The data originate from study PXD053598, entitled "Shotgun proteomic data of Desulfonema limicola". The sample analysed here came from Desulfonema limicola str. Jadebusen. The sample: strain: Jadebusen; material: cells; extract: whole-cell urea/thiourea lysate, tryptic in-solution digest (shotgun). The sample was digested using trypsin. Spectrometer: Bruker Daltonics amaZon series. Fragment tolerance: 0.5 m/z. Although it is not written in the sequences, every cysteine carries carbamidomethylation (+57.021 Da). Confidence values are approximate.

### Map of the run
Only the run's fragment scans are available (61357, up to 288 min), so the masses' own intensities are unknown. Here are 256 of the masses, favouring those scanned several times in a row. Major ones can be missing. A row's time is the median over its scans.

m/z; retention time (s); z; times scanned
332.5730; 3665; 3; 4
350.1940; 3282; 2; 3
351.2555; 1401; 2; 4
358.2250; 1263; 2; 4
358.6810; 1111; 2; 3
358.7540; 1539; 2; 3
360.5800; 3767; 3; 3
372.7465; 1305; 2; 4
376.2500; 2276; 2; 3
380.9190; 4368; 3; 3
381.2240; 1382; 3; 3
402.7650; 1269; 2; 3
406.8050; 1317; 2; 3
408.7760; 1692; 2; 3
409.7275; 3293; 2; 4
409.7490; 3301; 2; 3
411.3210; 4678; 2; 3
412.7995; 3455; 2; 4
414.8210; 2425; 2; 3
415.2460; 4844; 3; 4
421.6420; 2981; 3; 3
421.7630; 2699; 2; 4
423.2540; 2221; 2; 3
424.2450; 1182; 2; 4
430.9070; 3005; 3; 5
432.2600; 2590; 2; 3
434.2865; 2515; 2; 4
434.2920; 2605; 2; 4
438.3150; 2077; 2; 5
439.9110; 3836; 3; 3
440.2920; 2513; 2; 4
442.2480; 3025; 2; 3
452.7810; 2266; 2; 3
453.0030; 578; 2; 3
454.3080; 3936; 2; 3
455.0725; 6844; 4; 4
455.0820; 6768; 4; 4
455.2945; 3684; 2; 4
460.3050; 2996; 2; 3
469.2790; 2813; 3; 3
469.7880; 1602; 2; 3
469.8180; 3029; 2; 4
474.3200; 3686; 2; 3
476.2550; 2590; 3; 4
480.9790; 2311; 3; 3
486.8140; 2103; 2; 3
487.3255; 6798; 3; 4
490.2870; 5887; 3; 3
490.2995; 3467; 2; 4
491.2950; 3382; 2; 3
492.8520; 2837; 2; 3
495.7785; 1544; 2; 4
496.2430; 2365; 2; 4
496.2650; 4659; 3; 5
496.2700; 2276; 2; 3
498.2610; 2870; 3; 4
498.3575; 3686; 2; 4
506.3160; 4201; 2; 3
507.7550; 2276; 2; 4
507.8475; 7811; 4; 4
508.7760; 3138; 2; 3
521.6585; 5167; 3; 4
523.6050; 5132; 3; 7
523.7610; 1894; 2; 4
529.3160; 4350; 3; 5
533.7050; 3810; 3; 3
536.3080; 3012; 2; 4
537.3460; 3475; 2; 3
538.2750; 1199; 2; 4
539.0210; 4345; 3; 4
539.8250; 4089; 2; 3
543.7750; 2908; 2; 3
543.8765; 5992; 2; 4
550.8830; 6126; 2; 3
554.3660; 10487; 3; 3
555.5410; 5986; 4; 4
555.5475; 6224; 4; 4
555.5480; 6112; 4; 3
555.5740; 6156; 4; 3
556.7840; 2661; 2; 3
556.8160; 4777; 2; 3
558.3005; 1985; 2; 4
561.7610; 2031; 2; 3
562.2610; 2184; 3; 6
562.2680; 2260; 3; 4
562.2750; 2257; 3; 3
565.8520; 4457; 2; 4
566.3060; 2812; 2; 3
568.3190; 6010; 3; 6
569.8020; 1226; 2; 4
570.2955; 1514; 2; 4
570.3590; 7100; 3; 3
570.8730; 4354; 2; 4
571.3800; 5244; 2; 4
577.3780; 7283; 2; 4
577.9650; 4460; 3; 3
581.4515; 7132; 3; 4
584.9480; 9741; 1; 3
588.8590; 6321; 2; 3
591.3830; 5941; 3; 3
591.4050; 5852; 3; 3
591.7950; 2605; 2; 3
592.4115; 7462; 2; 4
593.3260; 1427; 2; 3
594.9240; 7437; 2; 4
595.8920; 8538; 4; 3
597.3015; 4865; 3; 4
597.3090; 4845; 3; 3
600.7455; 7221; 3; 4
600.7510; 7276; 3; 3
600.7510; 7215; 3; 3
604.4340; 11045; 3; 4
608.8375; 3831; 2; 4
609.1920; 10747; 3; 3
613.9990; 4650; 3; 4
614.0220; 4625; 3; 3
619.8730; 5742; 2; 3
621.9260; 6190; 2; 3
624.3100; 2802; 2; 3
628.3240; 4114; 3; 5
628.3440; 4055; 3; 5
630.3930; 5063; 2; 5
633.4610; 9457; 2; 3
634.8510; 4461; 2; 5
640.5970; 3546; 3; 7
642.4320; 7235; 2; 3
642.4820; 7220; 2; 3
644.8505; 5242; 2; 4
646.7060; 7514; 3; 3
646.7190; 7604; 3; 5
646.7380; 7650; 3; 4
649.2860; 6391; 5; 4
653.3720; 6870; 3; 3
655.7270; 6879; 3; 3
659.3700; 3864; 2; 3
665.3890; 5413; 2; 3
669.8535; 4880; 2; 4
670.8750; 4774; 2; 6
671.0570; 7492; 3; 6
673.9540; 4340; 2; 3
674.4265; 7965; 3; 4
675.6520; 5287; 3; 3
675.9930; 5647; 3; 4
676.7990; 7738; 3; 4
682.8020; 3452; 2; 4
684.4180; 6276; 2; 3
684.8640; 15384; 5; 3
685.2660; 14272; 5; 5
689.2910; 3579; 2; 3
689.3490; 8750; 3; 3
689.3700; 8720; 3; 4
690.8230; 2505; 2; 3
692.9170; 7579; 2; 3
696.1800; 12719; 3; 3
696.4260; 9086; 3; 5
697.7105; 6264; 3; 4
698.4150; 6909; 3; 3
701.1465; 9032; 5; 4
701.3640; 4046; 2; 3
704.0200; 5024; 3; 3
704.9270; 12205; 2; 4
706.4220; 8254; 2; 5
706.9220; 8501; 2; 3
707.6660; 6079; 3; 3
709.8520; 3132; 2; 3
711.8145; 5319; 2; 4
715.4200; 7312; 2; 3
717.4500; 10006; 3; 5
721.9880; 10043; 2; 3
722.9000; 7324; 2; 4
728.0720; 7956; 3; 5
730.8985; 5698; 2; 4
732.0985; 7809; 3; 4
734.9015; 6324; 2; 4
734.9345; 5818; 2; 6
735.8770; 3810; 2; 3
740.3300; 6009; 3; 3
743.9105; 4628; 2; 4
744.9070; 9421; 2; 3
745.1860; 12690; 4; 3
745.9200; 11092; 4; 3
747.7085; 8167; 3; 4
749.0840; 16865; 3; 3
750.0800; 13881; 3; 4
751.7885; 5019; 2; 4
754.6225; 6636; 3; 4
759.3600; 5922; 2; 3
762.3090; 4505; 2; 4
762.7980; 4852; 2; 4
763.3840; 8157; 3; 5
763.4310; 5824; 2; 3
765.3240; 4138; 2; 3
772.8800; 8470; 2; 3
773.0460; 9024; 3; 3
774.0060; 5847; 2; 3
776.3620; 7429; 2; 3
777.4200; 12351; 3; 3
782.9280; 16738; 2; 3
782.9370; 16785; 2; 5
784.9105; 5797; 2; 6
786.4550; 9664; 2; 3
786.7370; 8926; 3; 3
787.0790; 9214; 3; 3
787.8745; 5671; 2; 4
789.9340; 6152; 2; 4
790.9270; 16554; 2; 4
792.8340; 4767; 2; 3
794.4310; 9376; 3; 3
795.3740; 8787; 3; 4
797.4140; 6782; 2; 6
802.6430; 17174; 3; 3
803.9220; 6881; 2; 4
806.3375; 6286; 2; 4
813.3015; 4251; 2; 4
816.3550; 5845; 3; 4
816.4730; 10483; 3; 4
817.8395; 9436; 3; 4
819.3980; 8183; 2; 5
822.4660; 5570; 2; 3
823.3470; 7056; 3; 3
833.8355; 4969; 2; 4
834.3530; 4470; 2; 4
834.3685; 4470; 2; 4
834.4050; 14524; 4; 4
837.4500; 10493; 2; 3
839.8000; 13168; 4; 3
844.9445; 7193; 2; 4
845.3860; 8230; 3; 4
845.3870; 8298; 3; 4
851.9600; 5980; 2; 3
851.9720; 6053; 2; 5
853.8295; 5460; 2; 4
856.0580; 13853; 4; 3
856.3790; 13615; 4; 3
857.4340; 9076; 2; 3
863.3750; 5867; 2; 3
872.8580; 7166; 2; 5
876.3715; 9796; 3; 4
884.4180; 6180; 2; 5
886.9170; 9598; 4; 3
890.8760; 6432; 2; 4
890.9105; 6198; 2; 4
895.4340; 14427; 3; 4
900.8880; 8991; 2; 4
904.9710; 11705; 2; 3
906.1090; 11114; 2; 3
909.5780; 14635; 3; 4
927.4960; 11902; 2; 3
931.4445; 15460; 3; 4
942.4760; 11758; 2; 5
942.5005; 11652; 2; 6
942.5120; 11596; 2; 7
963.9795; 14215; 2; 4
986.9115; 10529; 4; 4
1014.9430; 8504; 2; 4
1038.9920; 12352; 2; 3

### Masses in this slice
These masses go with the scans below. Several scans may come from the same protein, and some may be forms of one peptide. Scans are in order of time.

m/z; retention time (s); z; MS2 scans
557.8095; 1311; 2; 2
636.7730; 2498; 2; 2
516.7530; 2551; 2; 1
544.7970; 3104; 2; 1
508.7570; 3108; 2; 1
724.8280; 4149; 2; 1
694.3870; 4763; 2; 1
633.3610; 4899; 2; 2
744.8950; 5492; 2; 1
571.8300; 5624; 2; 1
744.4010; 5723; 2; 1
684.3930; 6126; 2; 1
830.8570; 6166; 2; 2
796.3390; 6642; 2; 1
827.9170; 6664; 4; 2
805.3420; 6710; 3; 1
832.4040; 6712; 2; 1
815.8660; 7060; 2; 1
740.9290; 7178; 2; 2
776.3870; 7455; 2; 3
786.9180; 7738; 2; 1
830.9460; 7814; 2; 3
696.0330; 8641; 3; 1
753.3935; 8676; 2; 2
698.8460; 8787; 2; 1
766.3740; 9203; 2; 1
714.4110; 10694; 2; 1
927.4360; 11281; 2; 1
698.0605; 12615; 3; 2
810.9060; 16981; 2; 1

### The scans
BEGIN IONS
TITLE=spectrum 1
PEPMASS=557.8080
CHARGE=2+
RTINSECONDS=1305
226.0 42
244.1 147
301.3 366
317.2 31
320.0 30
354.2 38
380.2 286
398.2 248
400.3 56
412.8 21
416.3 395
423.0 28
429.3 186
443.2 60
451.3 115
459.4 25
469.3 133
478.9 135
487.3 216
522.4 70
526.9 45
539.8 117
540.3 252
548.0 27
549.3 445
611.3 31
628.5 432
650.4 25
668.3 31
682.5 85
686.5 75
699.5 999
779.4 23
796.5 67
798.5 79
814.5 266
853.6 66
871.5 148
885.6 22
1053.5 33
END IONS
Ions assigned: y_7 699.5, y_6 628.5, b_5 416.3, y_3 301.3, b_9 814.5, b_7-H2O or y_5-NH3 540.3, b_5-H2O 398.2, b_6 487.3, y_4 429.3, b_10 871.5, y_2 244.1, y_10++ 478.9, b_6-H2O 469.3, y_7-NH3 682.5, y_8 798.5, b_8 686.5, b_9-H2O 796.5, b_10-H2O 853.6, b_8-H2O 668.3, y_6-NH3 611.3, b_4 317.2, a_6 459.4, y_9 885.6
Interpretation: GTASVAAQQGPK
Reliability: secure

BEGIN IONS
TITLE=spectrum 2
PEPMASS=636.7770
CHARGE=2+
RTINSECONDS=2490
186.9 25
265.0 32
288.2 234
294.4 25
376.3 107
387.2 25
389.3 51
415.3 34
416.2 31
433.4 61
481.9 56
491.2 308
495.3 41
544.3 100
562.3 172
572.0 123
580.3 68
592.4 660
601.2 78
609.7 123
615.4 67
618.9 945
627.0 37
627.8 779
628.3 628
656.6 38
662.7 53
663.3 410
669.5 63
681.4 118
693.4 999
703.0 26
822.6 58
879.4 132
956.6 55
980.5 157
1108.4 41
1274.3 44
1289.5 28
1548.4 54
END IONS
Ions assigned: y_6 693.4, precursor-H2O++ 627.8, y_5 592.4, b_6-H2O 663.3, b_5-H2O 562.3, y_9 980.5, y_8 879.4, b_6 681.4, b_3-H2O 376.3, b_5 580.3, b_4-H2O 433.4, y_7 822.6, y_9-H2O++ 481.9, b_10-H2O 1108.4, y_4 495.3
Interpretation: EYTGETPCGMK
Reliability: secure

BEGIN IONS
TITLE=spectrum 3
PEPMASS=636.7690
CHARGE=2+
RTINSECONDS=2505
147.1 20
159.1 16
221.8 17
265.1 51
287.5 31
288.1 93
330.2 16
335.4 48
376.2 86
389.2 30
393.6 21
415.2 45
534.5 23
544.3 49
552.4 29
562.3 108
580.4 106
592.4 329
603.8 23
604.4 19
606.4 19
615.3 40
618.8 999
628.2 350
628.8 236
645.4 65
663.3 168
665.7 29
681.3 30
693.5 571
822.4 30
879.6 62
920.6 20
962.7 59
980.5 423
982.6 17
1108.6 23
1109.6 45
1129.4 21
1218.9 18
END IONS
Same precursor as scan 2 and at about the same time. The peaks in common include scan 2's b_5, b_6, y_5, y_6, y_7, y_8 and y_9.
Ions assigned: y_6 693.5, y_9 980.5, precursor-H2O++ 628.2, y_5 592.4, b_6-H2O 663.3, b_5-H2O 562.3, b_5 580.4, b_3-H2O 376.2, y_8 879.6, y_9-H2O 962.7, a_2 265.1, y_3 335.4, b_10-NH3 1109.6, b_6 681.3, y_7 822.4, a_5 552.4, b_10-H2O 1108.6
Interpretation: EYTGETPCGMK
Reliability: secure

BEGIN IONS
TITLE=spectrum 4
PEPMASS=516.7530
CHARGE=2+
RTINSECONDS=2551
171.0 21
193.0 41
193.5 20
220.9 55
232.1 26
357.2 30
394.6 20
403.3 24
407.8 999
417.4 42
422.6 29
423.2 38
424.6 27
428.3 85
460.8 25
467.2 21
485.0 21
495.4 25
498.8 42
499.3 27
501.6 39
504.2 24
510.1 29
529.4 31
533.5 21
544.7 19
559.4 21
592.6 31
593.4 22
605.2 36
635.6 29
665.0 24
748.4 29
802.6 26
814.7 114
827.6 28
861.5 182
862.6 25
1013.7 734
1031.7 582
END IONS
Ions assigned: y_4 428.3, b_6 605.2, y_5 529.4, b_4 357.2, y_2 232.1, b_5 504.2, b_2 171.0
Interpretation: AVDAM(ox)TPVGR
Reliability: probable

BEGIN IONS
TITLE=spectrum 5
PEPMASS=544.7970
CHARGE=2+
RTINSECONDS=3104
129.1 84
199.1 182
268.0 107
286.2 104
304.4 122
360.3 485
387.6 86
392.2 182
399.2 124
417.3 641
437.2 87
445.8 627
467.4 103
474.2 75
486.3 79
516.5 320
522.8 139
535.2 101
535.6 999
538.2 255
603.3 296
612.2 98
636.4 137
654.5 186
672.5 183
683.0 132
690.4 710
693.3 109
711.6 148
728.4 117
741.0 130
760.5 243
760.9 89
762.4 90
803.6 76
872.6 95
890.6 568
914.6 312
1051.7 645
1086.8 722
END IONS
Ions assigned: precursor-H2O++ 535.6, y_7 690.4, y_4 417.3, y_9++ 445.8, y_9 890.6, y_3 360.3, y_5 516.5, b_10 914.6, y_6 603.3, b_7-H2O 654.5, b_7 672.5, b_2 199.1, b_8-H2O 711.6, b_4 or y_4-H2O 399.2, b_3 286.2, y_9-H2O 872.6, b_5 486.3, y_8 803.6
Interpretation: VVSISSVGGQR
Reliability: secure

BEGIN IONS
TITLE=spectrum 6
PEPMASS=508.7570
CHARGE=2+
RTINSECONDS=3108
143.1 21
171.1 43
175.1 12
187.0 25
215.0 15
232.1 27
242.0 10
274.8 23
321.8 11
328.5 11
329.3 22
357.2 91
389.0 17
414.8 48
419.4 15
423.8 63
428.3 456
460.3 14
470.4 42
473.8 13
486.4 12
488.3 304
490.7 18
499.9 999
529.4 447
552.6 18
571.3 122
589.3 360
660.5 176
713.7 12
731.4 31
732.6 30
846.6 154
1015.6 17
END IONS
Relative to scan 4, this peptide measures about 15.99 Da lighter. Recurring here: that scan's b_2, b_4, y_2, y_4 and y_5. Shifted by that mass: that scan's b_5 to 488.3, b_6 to 589.3.
Ions assigned: precursor-H2O++ 499.9, y_4 428.3, y_5 529.4, b_6 589.3, b_5 488.3, y_6 660.5, y_8 846.6, b_6-H2O 571.3, b_4 357.2, y_8++ 423.8, y_8-H2O++ 414.8, b_2 171.1, b_5-H2O 470.4, y_7 731.4, y_2 232.1, a_4 329.3, a_2 143.1
Interpretation: AVDAMTPVGR
Reliability: secure

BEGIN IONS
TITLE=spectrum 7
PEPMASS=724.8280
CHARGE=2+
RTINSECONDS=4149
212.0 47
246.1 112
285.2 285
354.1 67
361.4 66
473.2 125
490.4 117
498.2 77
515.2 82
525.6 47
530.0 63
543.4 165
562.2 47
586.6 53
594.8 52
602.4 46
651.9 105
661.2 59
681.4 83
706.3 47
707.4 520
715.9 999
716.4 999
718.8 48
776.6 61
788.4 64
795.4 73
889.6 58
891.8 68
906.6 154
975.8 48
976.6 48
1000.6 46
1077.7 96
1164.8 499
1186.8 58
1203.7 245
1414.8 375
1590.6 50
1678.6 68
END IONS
Ions assigned: precursor-H2O++ 715.9, y_11 1164.8, b_2 285.2, b_11 1203.7, b_5 543.4, y_8 906.6, y_4 490.4, y_10 1077.7, y_3 361.4, b_11-NH3 1186.8, y_8-NH3 889.6, b_11++ 602.4
Interpretation: FHSGNPFTAEDVK
Reliability: secure

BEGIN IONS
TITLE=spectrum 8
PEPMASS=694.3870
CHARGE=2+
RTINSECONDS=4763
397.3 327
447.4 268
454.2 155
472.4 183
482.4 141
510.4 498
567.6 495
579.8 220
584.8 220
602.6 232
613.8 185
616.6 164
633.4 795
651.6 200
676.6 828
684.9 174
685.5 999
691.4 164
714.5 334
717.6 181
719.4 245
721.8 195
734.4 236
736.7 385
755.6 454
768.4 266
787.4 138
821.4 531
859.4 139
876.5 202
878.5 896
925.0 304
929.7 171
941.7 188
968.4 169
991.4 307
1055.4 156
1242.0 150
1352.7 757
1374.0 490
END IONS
Ions assigned: precursor-H2O++ 685.5, y_9 878.5, y_6 633.4, y_8 821.4, b_5 510.4, b_6 567.6, b_8 755.6, b_4 397.3, y_10 991.4, y_4 447.4, y_7 734.4, y_12++ 602.6, b_10 941.7, a_5 482.4
Interpretation: IAVLLGSTGENDAK
Reliability: secure

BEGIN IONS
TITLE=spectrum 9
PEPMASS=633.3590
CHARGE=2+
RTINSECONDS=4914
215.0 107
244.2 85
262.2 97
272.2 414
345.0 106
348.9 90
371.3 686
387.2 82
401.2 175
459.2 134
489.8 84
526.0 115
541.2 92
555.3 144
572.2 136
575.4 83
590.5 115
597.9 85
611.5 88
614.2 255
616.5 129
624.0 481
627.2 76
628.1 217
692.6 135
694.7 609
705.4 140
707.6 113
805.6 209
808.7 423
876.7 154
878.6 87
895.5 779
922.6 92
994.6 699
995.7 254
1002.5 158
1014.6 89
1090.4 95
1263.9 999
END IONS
Ions assigned: b_9 895.5, b_10 994.6, y_3 371.3, y_6 694.7, precursor-H2O++ 624.0, y_7 808.7, y_2 272.2, b_10 isotope 995.7, b_6-NH3 555.3, b_6 572.2, b_9-NH3 878.6, y_11++ 597.9, b_4 387.2
Interpretation: AGEEANPLLVPR
Reliability: secure

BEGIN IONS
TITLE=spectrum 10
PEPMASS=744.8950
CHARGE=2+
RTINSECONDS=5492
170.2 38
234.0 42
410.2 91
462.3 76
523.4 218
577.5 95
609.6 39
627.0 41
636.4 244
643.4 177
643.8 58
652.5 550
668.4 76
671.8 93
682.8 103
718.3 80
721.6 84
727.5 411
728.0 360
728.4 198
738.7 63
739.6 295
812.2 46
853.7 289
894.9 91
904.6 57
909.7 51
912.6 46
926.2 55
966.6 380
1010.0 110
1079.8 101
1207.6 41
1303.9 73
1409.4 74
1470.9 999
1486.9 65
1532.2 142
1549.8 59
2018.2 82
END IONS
Ions assigned: y_11++ 652.5, y_8 966.6, y_7 853.7, b_6 636.4, b_5 523.4, y_11-H2O++ 643.4, y_9 1079.8, y_5 577.5, b_12++ 671.8, b_4 410.2, a_7 721.6, y_4 462.3, y_11 1303.9, b_8 912.6, y_2 234.0
Interpretation: GQHSLIIYDDLSK
Reliability: secure

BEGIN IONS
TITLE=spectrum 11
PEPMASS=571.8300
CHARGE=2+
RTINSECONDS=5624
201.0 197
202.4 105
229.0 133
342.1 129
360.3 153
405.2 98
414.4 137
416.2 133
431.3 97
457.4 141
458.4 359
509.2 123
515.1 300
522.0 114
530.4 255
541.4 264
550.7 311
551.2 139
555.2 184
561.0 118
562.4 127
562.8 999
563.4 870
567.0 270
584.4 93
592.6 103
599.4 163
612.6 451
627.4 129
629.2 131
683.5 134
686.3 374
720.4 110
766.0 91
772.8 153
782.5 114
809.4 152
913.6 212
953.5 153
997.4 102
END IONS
Ions assigned: y_6 612.6, y_4 458.4, b_5 530.4, y_9 913.6, a_6 599.4, b_3 360.3, y_9++ 457.4, y_7 683.5, b_6 627.4, precursor-H2O++ 562.4, y_8 782.5, y_10++ 522.0, a_4 431.3
Interpretation: VEMVAPGVIAR as its M+1 isotope
Reliability: secure

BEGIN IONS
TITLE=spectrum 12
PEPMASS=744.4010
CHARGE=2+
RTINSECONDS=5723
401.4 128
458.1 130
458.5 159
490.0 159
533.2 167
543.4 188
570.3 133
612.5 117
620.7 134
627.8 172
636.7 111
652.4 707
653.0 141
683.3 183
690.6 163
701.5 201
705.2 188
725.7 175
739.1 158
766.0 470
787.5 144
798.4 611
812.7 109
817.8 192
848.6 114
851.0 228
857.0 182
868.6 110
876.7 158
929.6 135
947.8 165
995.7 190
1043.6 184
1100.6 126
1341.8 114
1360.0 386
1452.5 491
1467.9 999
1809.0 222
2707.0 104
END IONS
Ions assigned: b_8 798.4, y_13 1360.0, y_10-NH3 1043.6, b_7 683.3, y_9 947.8, y_6 690.6, y_4 458.5, y_8 876.7, b_9 929.6, b_6 612.5, b_13 1341.8
Interpretation: KADILAADMTPTLK
Reliability: secure

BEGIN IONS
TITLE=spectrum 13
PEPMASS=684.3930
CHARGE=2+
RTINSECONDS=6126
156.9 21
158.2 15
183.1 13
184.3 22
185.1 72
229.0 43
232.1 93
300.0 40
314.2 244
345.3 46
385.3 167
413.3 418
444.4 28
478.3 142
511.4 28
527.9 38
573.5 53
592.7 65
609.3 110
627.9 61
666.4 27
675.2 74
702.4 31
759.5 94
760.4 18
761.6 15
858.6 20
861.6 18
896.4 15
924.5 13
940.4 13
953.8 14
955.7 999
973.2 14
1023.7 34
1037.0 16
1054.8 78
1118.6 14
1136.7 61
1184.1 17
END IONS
Ions assigned: y_9 955.7, b_4 413.3, b_3 314.2, a_4 385.3, y_9++ 478.3, b_6 609.3, y_7 759.5, y_2 232.1, y_10 1054.8, y_11++ 592.7, y_12++ 627.9, b_11 1136.7, y_5 573.5, y_3 345.3, y_10++ 527.9, b_10 1023.7, y_6 702.4, y_4 444.4, b_7 666.4, y_7 isotope 760.4, b_9 924.5
Interpretation: IAEVPVGEEVLGR
Reliability: secure

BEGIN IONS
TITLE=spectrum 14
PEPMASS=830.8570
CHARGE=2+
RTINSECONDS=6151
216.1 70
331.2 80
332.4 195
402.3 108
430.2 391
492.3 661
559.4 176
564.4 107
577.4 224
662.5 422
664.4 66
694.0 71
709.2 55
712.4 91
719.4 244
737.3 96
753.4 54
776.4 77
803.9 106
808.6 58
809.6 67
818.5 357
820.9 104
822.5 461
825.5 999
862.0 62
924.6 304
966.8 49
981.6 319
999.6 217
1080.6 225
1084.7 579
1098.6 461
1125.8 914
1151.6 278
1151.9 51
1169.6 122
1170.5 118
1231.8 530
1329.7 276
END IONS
Ions assigned: y_7 825.5, y_4 492.3, y_9 1084.7, y_10 1231.8, b_9 1098.6, y_6 662.5, b_4 430.2, b_7-H2O 818.5, b_8-H2O 981.6, y_8 924.6, b_10-H2O 1151.6, b_11 1329.7, b_6-H2O 719.4, b_9-H2O 1080.6, b_5 577.4, b_8 999.6, y_3 332.4, b_5-H2O 559.4, b_10 1169.6, a_4 402.3, b_6 737.3, b_3 331.2, b_2 216.1
Interpretation: NTDVFCVYVACGQK
Reliability: secure

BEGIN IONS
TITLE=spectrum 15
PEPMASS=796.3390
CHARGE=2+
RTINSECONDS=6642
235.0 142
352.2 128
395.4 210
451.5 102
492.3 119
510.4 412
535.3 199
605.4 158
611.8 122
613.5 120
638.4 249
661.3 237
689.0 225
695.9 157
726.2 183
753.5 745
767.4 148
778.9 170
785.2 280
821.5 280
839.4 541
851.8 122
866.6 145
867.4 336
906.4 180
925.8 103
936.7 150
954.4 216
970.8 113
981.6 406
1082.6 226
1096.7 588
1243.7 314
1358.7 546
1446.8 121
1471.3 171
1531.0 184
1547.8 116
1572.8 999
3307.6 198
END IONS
Ions assigned: y_6 753.5, y_9 1096.7, b_7 839.4, y_4 510.4, y_8 981.6, y_10 1243.7, b_7-H2O 821.5, y_5 638.4, b_9 1082.6, b_8 954.4, y_3 395.4, b_6 726.2, y_7 866.6, y_10-H2O++ 613.5
Interpretation: AYNFDDIDQDTFK
Reliability: secure

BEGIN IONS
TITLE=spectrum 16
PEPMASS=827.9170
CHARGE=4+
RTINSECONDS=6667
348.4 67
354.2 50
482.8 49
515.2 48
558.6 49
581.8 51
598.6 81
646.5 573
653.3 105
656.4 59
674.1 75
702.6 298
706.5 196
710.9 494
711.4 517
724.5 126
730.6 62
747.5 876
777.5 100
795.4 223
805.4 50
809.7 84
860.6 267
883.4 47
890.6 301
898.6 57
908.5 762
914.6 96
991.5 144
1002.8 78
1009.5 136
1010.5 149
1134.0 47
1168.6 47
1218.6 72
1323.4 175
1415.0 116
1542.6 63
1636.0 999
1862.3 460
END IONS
Ions assigned: no assignments
Interpretation: no reliable match

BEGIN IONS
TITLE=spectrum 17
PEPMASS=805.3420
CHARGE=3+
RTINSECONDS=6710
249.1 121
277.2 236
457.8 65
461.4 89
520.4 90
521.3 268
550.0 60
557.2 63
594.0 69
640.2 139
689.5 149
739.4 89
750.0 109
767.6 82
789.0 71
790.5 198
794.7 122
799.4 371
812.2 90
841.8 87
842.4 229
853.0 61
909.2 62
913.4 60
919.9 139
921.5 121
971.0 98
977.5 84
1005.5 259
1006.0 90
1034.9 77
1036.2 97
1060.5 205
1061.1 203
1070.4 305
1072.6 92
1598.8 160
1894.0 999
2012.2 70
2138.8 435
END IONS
Ions assigned: y_16 1894.0, precursor-H2O+++ 799.4, b_4 521.3, b_2 277.2, y_18-H2O++ 1060.5, y_7 790.5, y_6 689.5, b_10++ 640.2, a_2 249.1, b_12-H2O++ 739.4, y_4 461.4, y_14++ 841.8, b_16++ 977.5, y_13++ 767.6, b_17++ 1034.9, y_5-NH3 557.2
Interpretation: YLEDPDFYHVSEETDIDNGR
Reliability: probable

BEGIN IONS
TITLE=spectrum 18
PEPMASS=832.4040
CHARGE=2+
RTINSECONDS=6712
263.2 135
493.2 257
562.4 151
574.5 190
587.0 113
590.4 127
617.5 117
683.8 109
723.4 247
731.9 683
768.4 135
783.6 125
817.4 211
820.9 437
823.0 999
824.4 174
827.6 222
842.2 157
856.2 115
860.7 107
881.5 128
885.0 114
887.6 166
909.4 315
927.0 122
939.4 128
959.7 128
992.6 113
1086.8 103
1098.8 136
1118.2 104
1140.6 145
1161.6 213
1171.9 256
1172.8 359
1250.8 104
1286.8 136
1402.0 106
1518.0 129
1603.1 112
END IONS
Ions assigned: precursor-H2O++ 823.0, b_4 493.2, y_10 1171.9, a_5 562.4, y_11 1286.8, b_2 263.2, y_8 959.7, b_5 590.4, y_5 617.5
Interpretation: YVDDPDTQIITDIR
Reliability: favoured

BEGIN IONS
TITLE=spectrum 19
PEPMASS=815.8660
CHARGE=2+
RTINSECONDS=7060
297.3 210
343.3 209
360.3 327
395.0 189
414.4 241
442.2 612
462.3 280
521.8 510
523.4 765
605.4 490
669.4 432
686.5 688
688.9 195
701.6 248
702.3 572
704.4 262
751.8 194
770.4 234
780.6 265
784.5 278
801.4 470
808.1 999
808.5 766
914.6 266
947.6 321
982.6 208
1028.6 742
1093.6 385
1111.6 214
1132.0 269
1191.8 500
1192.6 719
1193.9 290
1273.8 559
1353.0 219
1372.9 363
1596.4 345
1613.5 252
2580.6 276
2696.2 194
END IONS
Ions assigned: no assignments
Interpretation: unknown

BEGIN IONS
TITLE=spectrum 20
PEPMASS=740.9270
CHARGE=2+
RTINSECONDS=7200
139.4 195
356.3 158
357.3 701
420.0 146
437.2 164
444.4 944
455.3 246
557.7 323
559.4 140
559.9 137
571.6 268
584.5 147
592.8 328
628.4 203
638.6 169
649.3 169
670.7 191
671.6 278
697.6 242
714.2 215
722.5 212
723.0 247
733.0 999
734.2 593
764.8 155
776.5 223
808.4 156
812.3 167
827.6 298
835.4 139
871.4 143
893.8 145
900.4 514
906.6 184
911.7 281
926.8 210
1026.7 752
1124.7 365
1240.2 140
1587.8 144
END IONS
Ions assigned: y_4 444.4, y_9 1026.7, y_3 357.3, b_11 1124.7, y_5 557.7, y_8 911.7, b_5 455.3, y_13++ 697.6, y_6 670.7, b_9-H2O 906.6, y_12++ 649.3, b_5-H2O 437.2, b_4 356.3
Interpretation: SPGNVDQIILSPIK
Reliability: secure

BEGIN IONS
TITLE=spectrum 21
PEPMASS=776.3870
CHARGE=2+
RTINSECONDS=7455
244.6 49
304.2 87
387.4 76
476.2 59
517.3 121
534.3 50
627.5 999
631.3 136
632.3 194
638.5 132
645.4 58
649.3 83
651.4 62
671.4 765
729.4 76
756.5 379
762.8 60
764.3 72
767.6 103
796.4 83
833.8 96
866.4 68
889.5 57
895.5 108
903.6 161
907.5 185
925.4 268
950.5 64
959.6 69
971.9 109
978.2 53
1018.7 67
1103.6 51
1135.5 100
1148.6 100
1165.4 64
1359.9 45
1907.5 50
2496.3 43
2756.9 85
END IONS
Ions assigned: y_5 627.5, y_6 756.5, b_7 925.4, b_5-NH3 632.3, b_7-H2O 907.5, y_7 903.6, b_5-H2O 631.3, y_10++ 638.5, b_4-NH3 517.3, precursor-H2O++ 767.6, b_9 1135.5, y_2 304.2, b_6 796.4, b_5 649.3, b_3-H2O 387.4, y_8 1018.7, b_4 534.3
Interpretation: EFQEDFEPILER
Reliability: secure

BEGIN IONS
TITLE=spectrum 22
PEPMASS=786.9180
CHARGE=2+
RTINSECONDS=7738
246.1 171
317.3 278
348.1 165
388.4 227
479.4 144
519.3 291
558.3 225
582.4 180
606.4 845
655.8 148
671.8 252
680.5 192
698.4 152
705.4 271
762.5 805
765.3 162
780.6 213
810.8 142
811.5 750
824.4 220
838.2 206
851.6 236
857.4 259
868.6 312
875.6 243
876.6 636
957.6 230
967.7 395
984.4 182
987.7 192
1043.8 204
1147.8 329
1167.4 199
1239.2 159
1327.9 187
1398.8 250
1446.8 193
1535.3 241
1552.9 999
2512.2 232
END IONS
Ions assigned: y_6 606.4, y_8 762.5, b_9 811.5, b_11 967.7, b_10 868.6, y_5 519.3, y_3 317.3, y_7 705.4, b_16 1398.8, y_9 875.6, b_10-NH3 851.6, y_4 388.4, b_8-H2O 680.5, b_15 1327.9, y_2 246.1, b_8 698.4
Interpretation: SALGANAILGVSMAAAR
Reliability: secure

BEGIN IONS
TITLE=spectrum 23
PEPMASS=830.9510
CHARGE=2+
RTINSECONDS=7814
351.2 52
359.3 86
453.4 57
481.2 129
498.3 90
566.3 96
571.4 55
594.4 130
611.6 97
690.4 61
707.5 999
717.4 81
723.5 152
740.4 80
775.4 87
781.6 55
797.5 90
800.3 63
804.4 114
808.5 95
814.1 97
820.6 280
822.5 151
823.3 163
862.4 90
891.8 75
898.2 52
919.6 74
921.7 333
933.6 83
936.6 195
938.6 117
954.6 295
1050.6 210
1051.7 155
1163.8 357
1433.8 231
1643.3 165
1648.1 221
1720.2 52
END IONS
Ions assigned: y_6 707.5, y_10 1163.8, y_8 921.7, b_9 954.6, y_7 820.6, y_13 1433.8, y_9 1050.6, b_9-H2O 936.6, b_7-NH3 723.5, b_6-NH3 594.4, b_5-NH3 481.2, b_6 611.6, b_5 498.3, y_13++ 717.4, b_7 740.4, y_6-NH3 690.4, y_14++ 781.6
Interpretation: VQGNVIETLPNAMFK
Reliability: secure

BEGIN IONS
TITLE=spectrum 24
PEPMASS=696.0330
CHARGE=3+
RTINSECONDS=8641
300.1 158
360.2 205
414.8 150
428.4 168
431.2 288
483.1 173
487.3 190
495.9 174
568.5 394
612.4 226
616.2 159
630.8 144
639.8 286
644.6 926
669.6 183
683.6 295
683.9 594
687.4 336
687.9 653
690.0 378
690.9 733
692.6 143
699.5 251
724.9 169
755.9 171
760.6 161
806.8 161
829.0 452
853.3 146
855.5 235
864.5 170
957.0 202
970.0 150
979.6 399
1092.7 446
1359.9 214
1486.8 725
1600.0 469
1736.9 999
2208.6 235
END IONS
Ions assigned: y_15 1736.9, b_11++ 644.6, y_13 1486.8, y_14 1600.0, y_5 568.5, precursor-H2O+++ 690.0, y_12++ 687.4, y_4 431.2, y_6 699.5, y_8 855.5, y_3 360.2, b_4 487.3, b_8++ 495.9, y_8++ 428.4, b_10++ 616.2, y_11++ 630.8
Interpretation: (pyro)-QTHHLINYIQGVMHAGQR
Reliability: secure

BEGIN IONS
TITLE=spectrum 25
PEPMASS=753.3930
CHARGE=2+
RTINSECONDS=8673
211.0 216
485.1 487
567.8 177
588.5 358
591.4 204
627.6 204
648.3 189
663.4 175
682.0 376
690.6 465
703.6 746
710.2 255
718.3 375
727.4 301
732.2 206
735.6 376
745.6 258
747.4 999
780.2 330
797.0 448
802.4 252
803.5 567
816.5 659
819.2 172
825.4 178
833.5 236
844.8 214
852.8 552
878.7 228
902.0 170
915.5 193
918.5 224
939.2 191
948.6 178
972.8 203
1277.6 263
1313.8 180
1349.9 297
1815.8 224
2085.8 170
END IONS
Ions assigned: y_5 703.6, y_6 816.5, b_8 803.5, b_7 690.6, y_4 588.5, y_11 1349.9, b_9 918.5, b_6 591.4, y_8 972.8, y_7 915.5, b_12-H2O 1313.8
Interpretation: GVYDVGVIDWNIR
Reliability: secure

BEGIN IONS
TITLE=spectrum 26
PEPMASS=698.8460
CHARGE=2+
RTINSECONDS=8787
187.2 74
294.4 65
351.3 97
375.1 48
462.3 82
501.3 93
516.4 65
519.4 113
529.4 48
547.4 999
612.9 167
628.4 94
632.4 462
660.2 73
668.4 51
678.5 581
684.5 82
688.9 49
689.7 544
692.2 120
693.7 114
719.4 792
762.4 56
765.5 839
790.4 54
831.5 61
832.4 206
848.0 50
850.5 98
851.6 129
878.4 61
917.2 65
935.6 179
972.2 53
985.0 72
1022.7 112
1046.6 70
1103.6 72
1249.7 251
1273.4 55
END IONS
Ions assigned: b_7 765.5, y_6 719.4, b_6 678.5, precursor-H2O++ 689.7, y_5 632.4, y_11 1249.7, y_8 935.6, b_9 1022.7, y_6-H2O++ 351.3, b_4 462.3, b_6-H2O 660.2, y_7-NH3 831.5, y_3 375.1
Interpretation: FNSLSESEKSLR
Reliability: outside chance

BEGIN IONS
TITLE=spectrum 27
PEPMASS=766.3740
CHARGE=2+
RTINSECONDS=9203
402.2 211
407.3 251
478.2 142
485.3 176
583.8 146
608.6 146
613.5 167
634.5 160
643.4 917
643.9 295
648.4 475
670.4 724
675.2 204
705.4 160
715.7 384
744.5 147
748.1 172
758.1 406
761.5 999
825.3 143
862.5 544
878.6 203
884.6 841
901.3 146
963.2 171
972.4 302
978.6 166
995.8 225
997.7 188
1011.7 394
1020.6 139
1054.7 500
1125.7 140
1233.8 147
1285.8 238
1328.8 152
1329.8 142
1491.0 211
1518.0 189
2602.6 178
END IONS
Ions assigned: y_12++ 643.4, y_8 884.6, y_6 670.4, b_8 862.5, y_10 1054.7, b_6 648.4, b_3 407.3, y_12 1285.8, y_9 997.7, y_5 613.5, y_12-H2O++ 634.5, b_12 1328.8, b_12 isotope 1329.8, b_4 478.2, y_11 1125.7
Interpretation: VFCAGIDVGDFFGK
Reliability: secure

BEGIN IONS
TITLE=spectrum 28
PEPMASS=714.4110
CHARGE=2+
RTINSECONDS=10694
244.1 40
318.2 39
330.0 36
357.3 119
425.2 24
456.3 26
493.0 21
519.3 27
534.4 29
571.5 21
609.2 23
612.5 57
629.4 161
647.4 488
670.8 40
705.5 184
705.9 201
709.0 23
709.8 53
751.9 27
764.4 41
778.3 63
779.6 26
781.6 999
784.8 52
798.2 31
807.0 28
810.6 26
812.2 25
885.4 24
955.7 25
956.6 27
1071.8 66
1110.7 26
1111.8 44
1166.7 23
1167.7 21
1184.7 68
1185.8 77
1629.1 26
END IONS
Ions assigned: y_7 781.6, b_6 647.4, precursor-H2O++ 705.5, b_6-H2O 629.4, y_3 357.3, b_11 1184.7, b_10 1071.8, y_11++ 612.5, y_7-NH3 764.4, y_2 244.1, b_3 318.2, b_5 534.4, y_4 456.3, y_10 1110.7, b_11-H2O 1166.7, y_5 571.5, b_11-H2O isotope 1167.7
Interpretation: GFLDTLPLDVLPK
Reliability: secure

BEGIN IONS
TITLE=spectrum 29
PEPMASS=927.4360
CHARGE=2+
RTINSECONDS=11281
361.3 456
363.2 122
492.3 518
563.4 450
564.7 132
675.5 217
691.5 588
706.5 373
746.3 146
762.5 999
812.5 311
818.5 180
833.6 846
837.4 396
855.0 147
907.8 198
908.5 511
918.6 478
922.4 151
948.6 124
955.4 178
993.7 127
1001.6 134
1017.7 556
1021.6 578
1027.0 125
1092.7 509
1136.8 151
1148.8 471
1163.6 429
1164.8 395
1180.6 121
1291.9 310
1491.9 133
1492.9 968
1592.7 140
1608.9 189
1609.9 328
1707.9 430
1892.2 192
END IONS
Ions assigned: y_7 762.5, y_8 833.6, y_6 691.5, b_9 1021.6, y_10 1017.7, y_4 492.3, b_8 908.5, b_10 1092.7, precursor-H2O++ 918.6, y_11 1148.8, y_3 361.3, y_5 563.4, b_16 1707.9, b_11 1163.6, b_7 837.4, b_11 isotope 1164.8, b_6 706.5, b_15 1608.9, y_14 1491.9, b_3 363.2
Interpretation: ACMPFVMALAAQAMDVK
Reliability: secure

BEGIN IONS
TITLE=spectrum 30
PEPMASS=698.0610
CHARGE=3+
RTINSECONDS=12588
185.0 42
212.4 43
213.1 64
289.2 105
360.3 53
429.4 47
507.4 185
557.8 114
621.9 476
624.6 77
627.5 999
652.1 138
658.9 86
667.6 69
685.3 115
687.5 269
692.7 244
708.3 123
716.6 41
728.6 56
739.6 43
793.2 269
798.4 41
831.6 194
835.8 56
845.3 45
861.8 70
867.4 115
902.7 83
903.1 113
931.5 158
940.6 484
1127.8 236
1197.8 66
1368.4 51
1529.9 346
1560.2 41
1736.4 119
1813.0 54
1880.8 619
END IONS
Ions assigned: y_12++ 627.5, y_18++ 940.6, b_16++ 793.2, y_4 or b_10++ 507.4, y_18-H2O++ 931.5, b_14++ or b_7-H2O 708.3, b_17++ 867.4, y_2 289.2, b_18++ 902.7, b_12 1197.8, b_2 213.1, y_3 360.3, a_4 429.4, a_2 185.0
Interpretation: IVPFGPDISSAIFALGFANR
Reliability: probable

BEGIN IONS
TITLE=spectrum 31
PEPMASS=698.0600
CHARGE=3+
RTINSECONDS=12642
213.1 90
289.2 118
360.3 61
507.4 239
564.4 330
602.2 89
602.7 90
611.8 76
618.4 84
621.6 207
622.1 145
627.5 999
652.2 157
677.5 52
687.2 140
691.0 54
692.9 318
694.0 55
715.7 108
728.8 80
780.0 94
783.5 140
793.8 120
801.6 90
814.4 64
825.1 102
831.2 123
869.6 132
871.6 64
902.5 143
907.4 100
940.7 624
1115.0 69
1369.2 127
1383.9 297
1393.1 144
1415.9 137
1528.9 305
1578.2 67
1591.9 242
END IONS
The same precursor as scan 30. The peaks in common include that scan's b_18++, y_2, y_3, y_12++ and y_18++.
Ions assigned: y_12++ 627.5, y_18++ 940.7, y_5 564.4, b_15 1528.9, y_4 507.4, b_18++ 902.5, b_14 1415.9, b_16++ 793.8, y_2 289.2, y_12-H2O++ 618.4, y_3 360.3, y_6 677.5
Interpretation: IVPFGPDISSAIFALGFANR
Reliability: probable

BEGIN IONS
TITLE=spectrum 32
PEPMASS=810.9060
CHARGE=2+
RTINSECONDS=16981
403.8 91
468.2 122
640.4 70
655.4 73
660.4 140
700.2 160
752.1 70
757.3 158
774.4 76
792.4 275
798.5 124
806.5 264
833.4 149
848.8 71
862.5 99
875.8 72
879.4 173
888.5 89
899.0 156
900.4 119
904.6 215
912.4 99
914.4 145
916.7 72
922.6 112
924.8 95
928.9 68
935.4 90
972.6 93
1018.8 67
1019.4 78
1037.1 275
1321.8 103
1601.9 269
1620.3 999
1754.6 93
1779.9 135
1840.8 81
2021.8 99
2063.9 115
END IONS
Ions assigned: no assignments
Interpretation: not identified

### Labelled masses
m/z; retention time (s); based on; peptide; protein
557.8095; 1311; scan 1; GTASVAAQQGPK; Extracellular solute-binding protein, family 5 (A0A975BEN9)
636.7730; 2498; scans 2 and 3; EYTGETPCGMK; cdhC
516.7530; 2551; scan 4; AVDAM(ox)TPVGR; atpA
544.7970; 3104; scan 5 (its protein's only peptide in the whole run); VVSISSVGGQR; Short-chain dehydrogenase/reductase (A0A975B9Y2) (rests on one peptide)
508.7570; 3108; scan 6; AVDAMTPVGR; atpA
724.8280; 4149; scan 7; FHSGNPFTAEDVK; Extracellular solute-binding protein, family 5 (A0A975BEN9)
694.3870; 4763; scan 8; IAVLLGSTGENDAK; Extracellular solute-binding protein, family 3 (A0A975GHP0)
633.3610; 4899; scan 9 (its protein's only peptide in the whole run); AGEEANPLLVPR; atpG (rests on one peptide)
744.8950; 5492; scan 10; GQHSLIIYDDLSK; atpA
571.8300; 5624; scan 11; VEMVAPGVIAR as its M+1 isotope; atpA
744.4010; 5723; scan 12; KADILAADMTPTLK; Extracellular solute-binding protein, family 3 (A0A975GHP0)
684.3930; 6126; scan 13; IAEVPVGEEVLGR; atpA
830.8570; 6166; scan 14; NTDVFCVYVACGQK; atpA
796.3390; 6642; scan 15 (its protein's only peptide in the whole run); AYNFDDIDQDTFK; Poly(3-hydroxyalkanoate) polymerase subunit PhaE (A0A975GH60) (rests on one peptide)
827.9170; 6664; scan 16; unknown; -
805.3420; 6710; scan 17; YLEDPDFYHVSEETDIDNGR; cdhC
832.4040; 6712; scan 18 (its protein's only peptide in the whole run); YVDDPDTQIITDIR (uncertain); PilC beta-propeller domain-containing protein (A0A975GIP4), if the peptide is right (rests on one peptide)
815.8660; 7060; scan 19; unknown; -
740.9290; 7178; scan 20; SPGNVDQIILSPIK; Extracellular solute-binding protein, family 5 (A0A975BEN9)
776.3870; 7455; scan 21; EFQEDFEPILER; cdhC
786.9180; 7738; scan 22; SALGANAILGVSMAAAR; eno
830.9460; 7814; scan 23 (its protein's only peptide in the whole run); VQGNVIETLPNAMFK; infA (rests on one peptide)
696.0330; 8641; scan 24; (pyro)-QTHHLINYIQGVMHAGQR; cdhC
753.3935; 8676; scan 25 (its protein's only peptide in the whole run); GVYDVGVIDWNIR; Nitric oxide reductase (A0A975B5P5) (rests on one peptide)
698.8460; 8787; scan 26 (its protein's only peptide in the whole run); FNSLSESEKSLR (only a guess); Uncharacterized protein (A0A975GEZ7), if the peptide is right (rests on one peptide)
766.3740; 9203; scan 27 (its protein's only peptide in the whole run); VFCAGIDVGDFFGK; Enoyl-CoA hydratase domain-containing protein 3, mitochondrial (A0A975BCG7) (rests on one peptide)
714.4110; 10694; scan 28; GFLDTLPLDVLPK; atpA
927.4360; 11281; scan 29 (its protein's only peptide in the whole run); ACMPFVMALAAQAMDVK; DsrE/F-like protein domain-containing protein (A0A975BC69) (rests on one peptide)
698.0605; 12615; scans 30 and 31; IVPFGPDISSAIFALGFANR; cdhC
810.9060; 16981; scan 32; unknown; -

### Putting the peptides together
- Scans 1, 7 and 20: 3 peptides of Extracellular solute-binding protein, family 5 (dnl_63590, A0A975BEN9). These scans cover residues 100-112, 223-236 and 318-329 of its 524 residues.
- Scans 2, 3, 17, 21, 24, 30 and 31: 5 peptides of CO-methylating acetyl-CoA synthase (cdhC, A0A975B8J2). These scans cover residues 109-128, 209-228, 402-431 and 625-635 of its 737 residues.
- Scans 4, 6, 10, 11, 13, 14 and 28: 6 peptides of ATP synthase subunit alpha (atpA, A0A975GEX2). These scans cover residues 94-106, 129-139, 152-161, 188-201, 253-265 and 443-455 of its 505 residues.
- Scans 8 and 12: 2 peptides of Extracellular solute-binding protein, family 3 (dnl_38770, A0A975GHP0). These scans cover residues 94-107 and 146-159 of its 234 residues.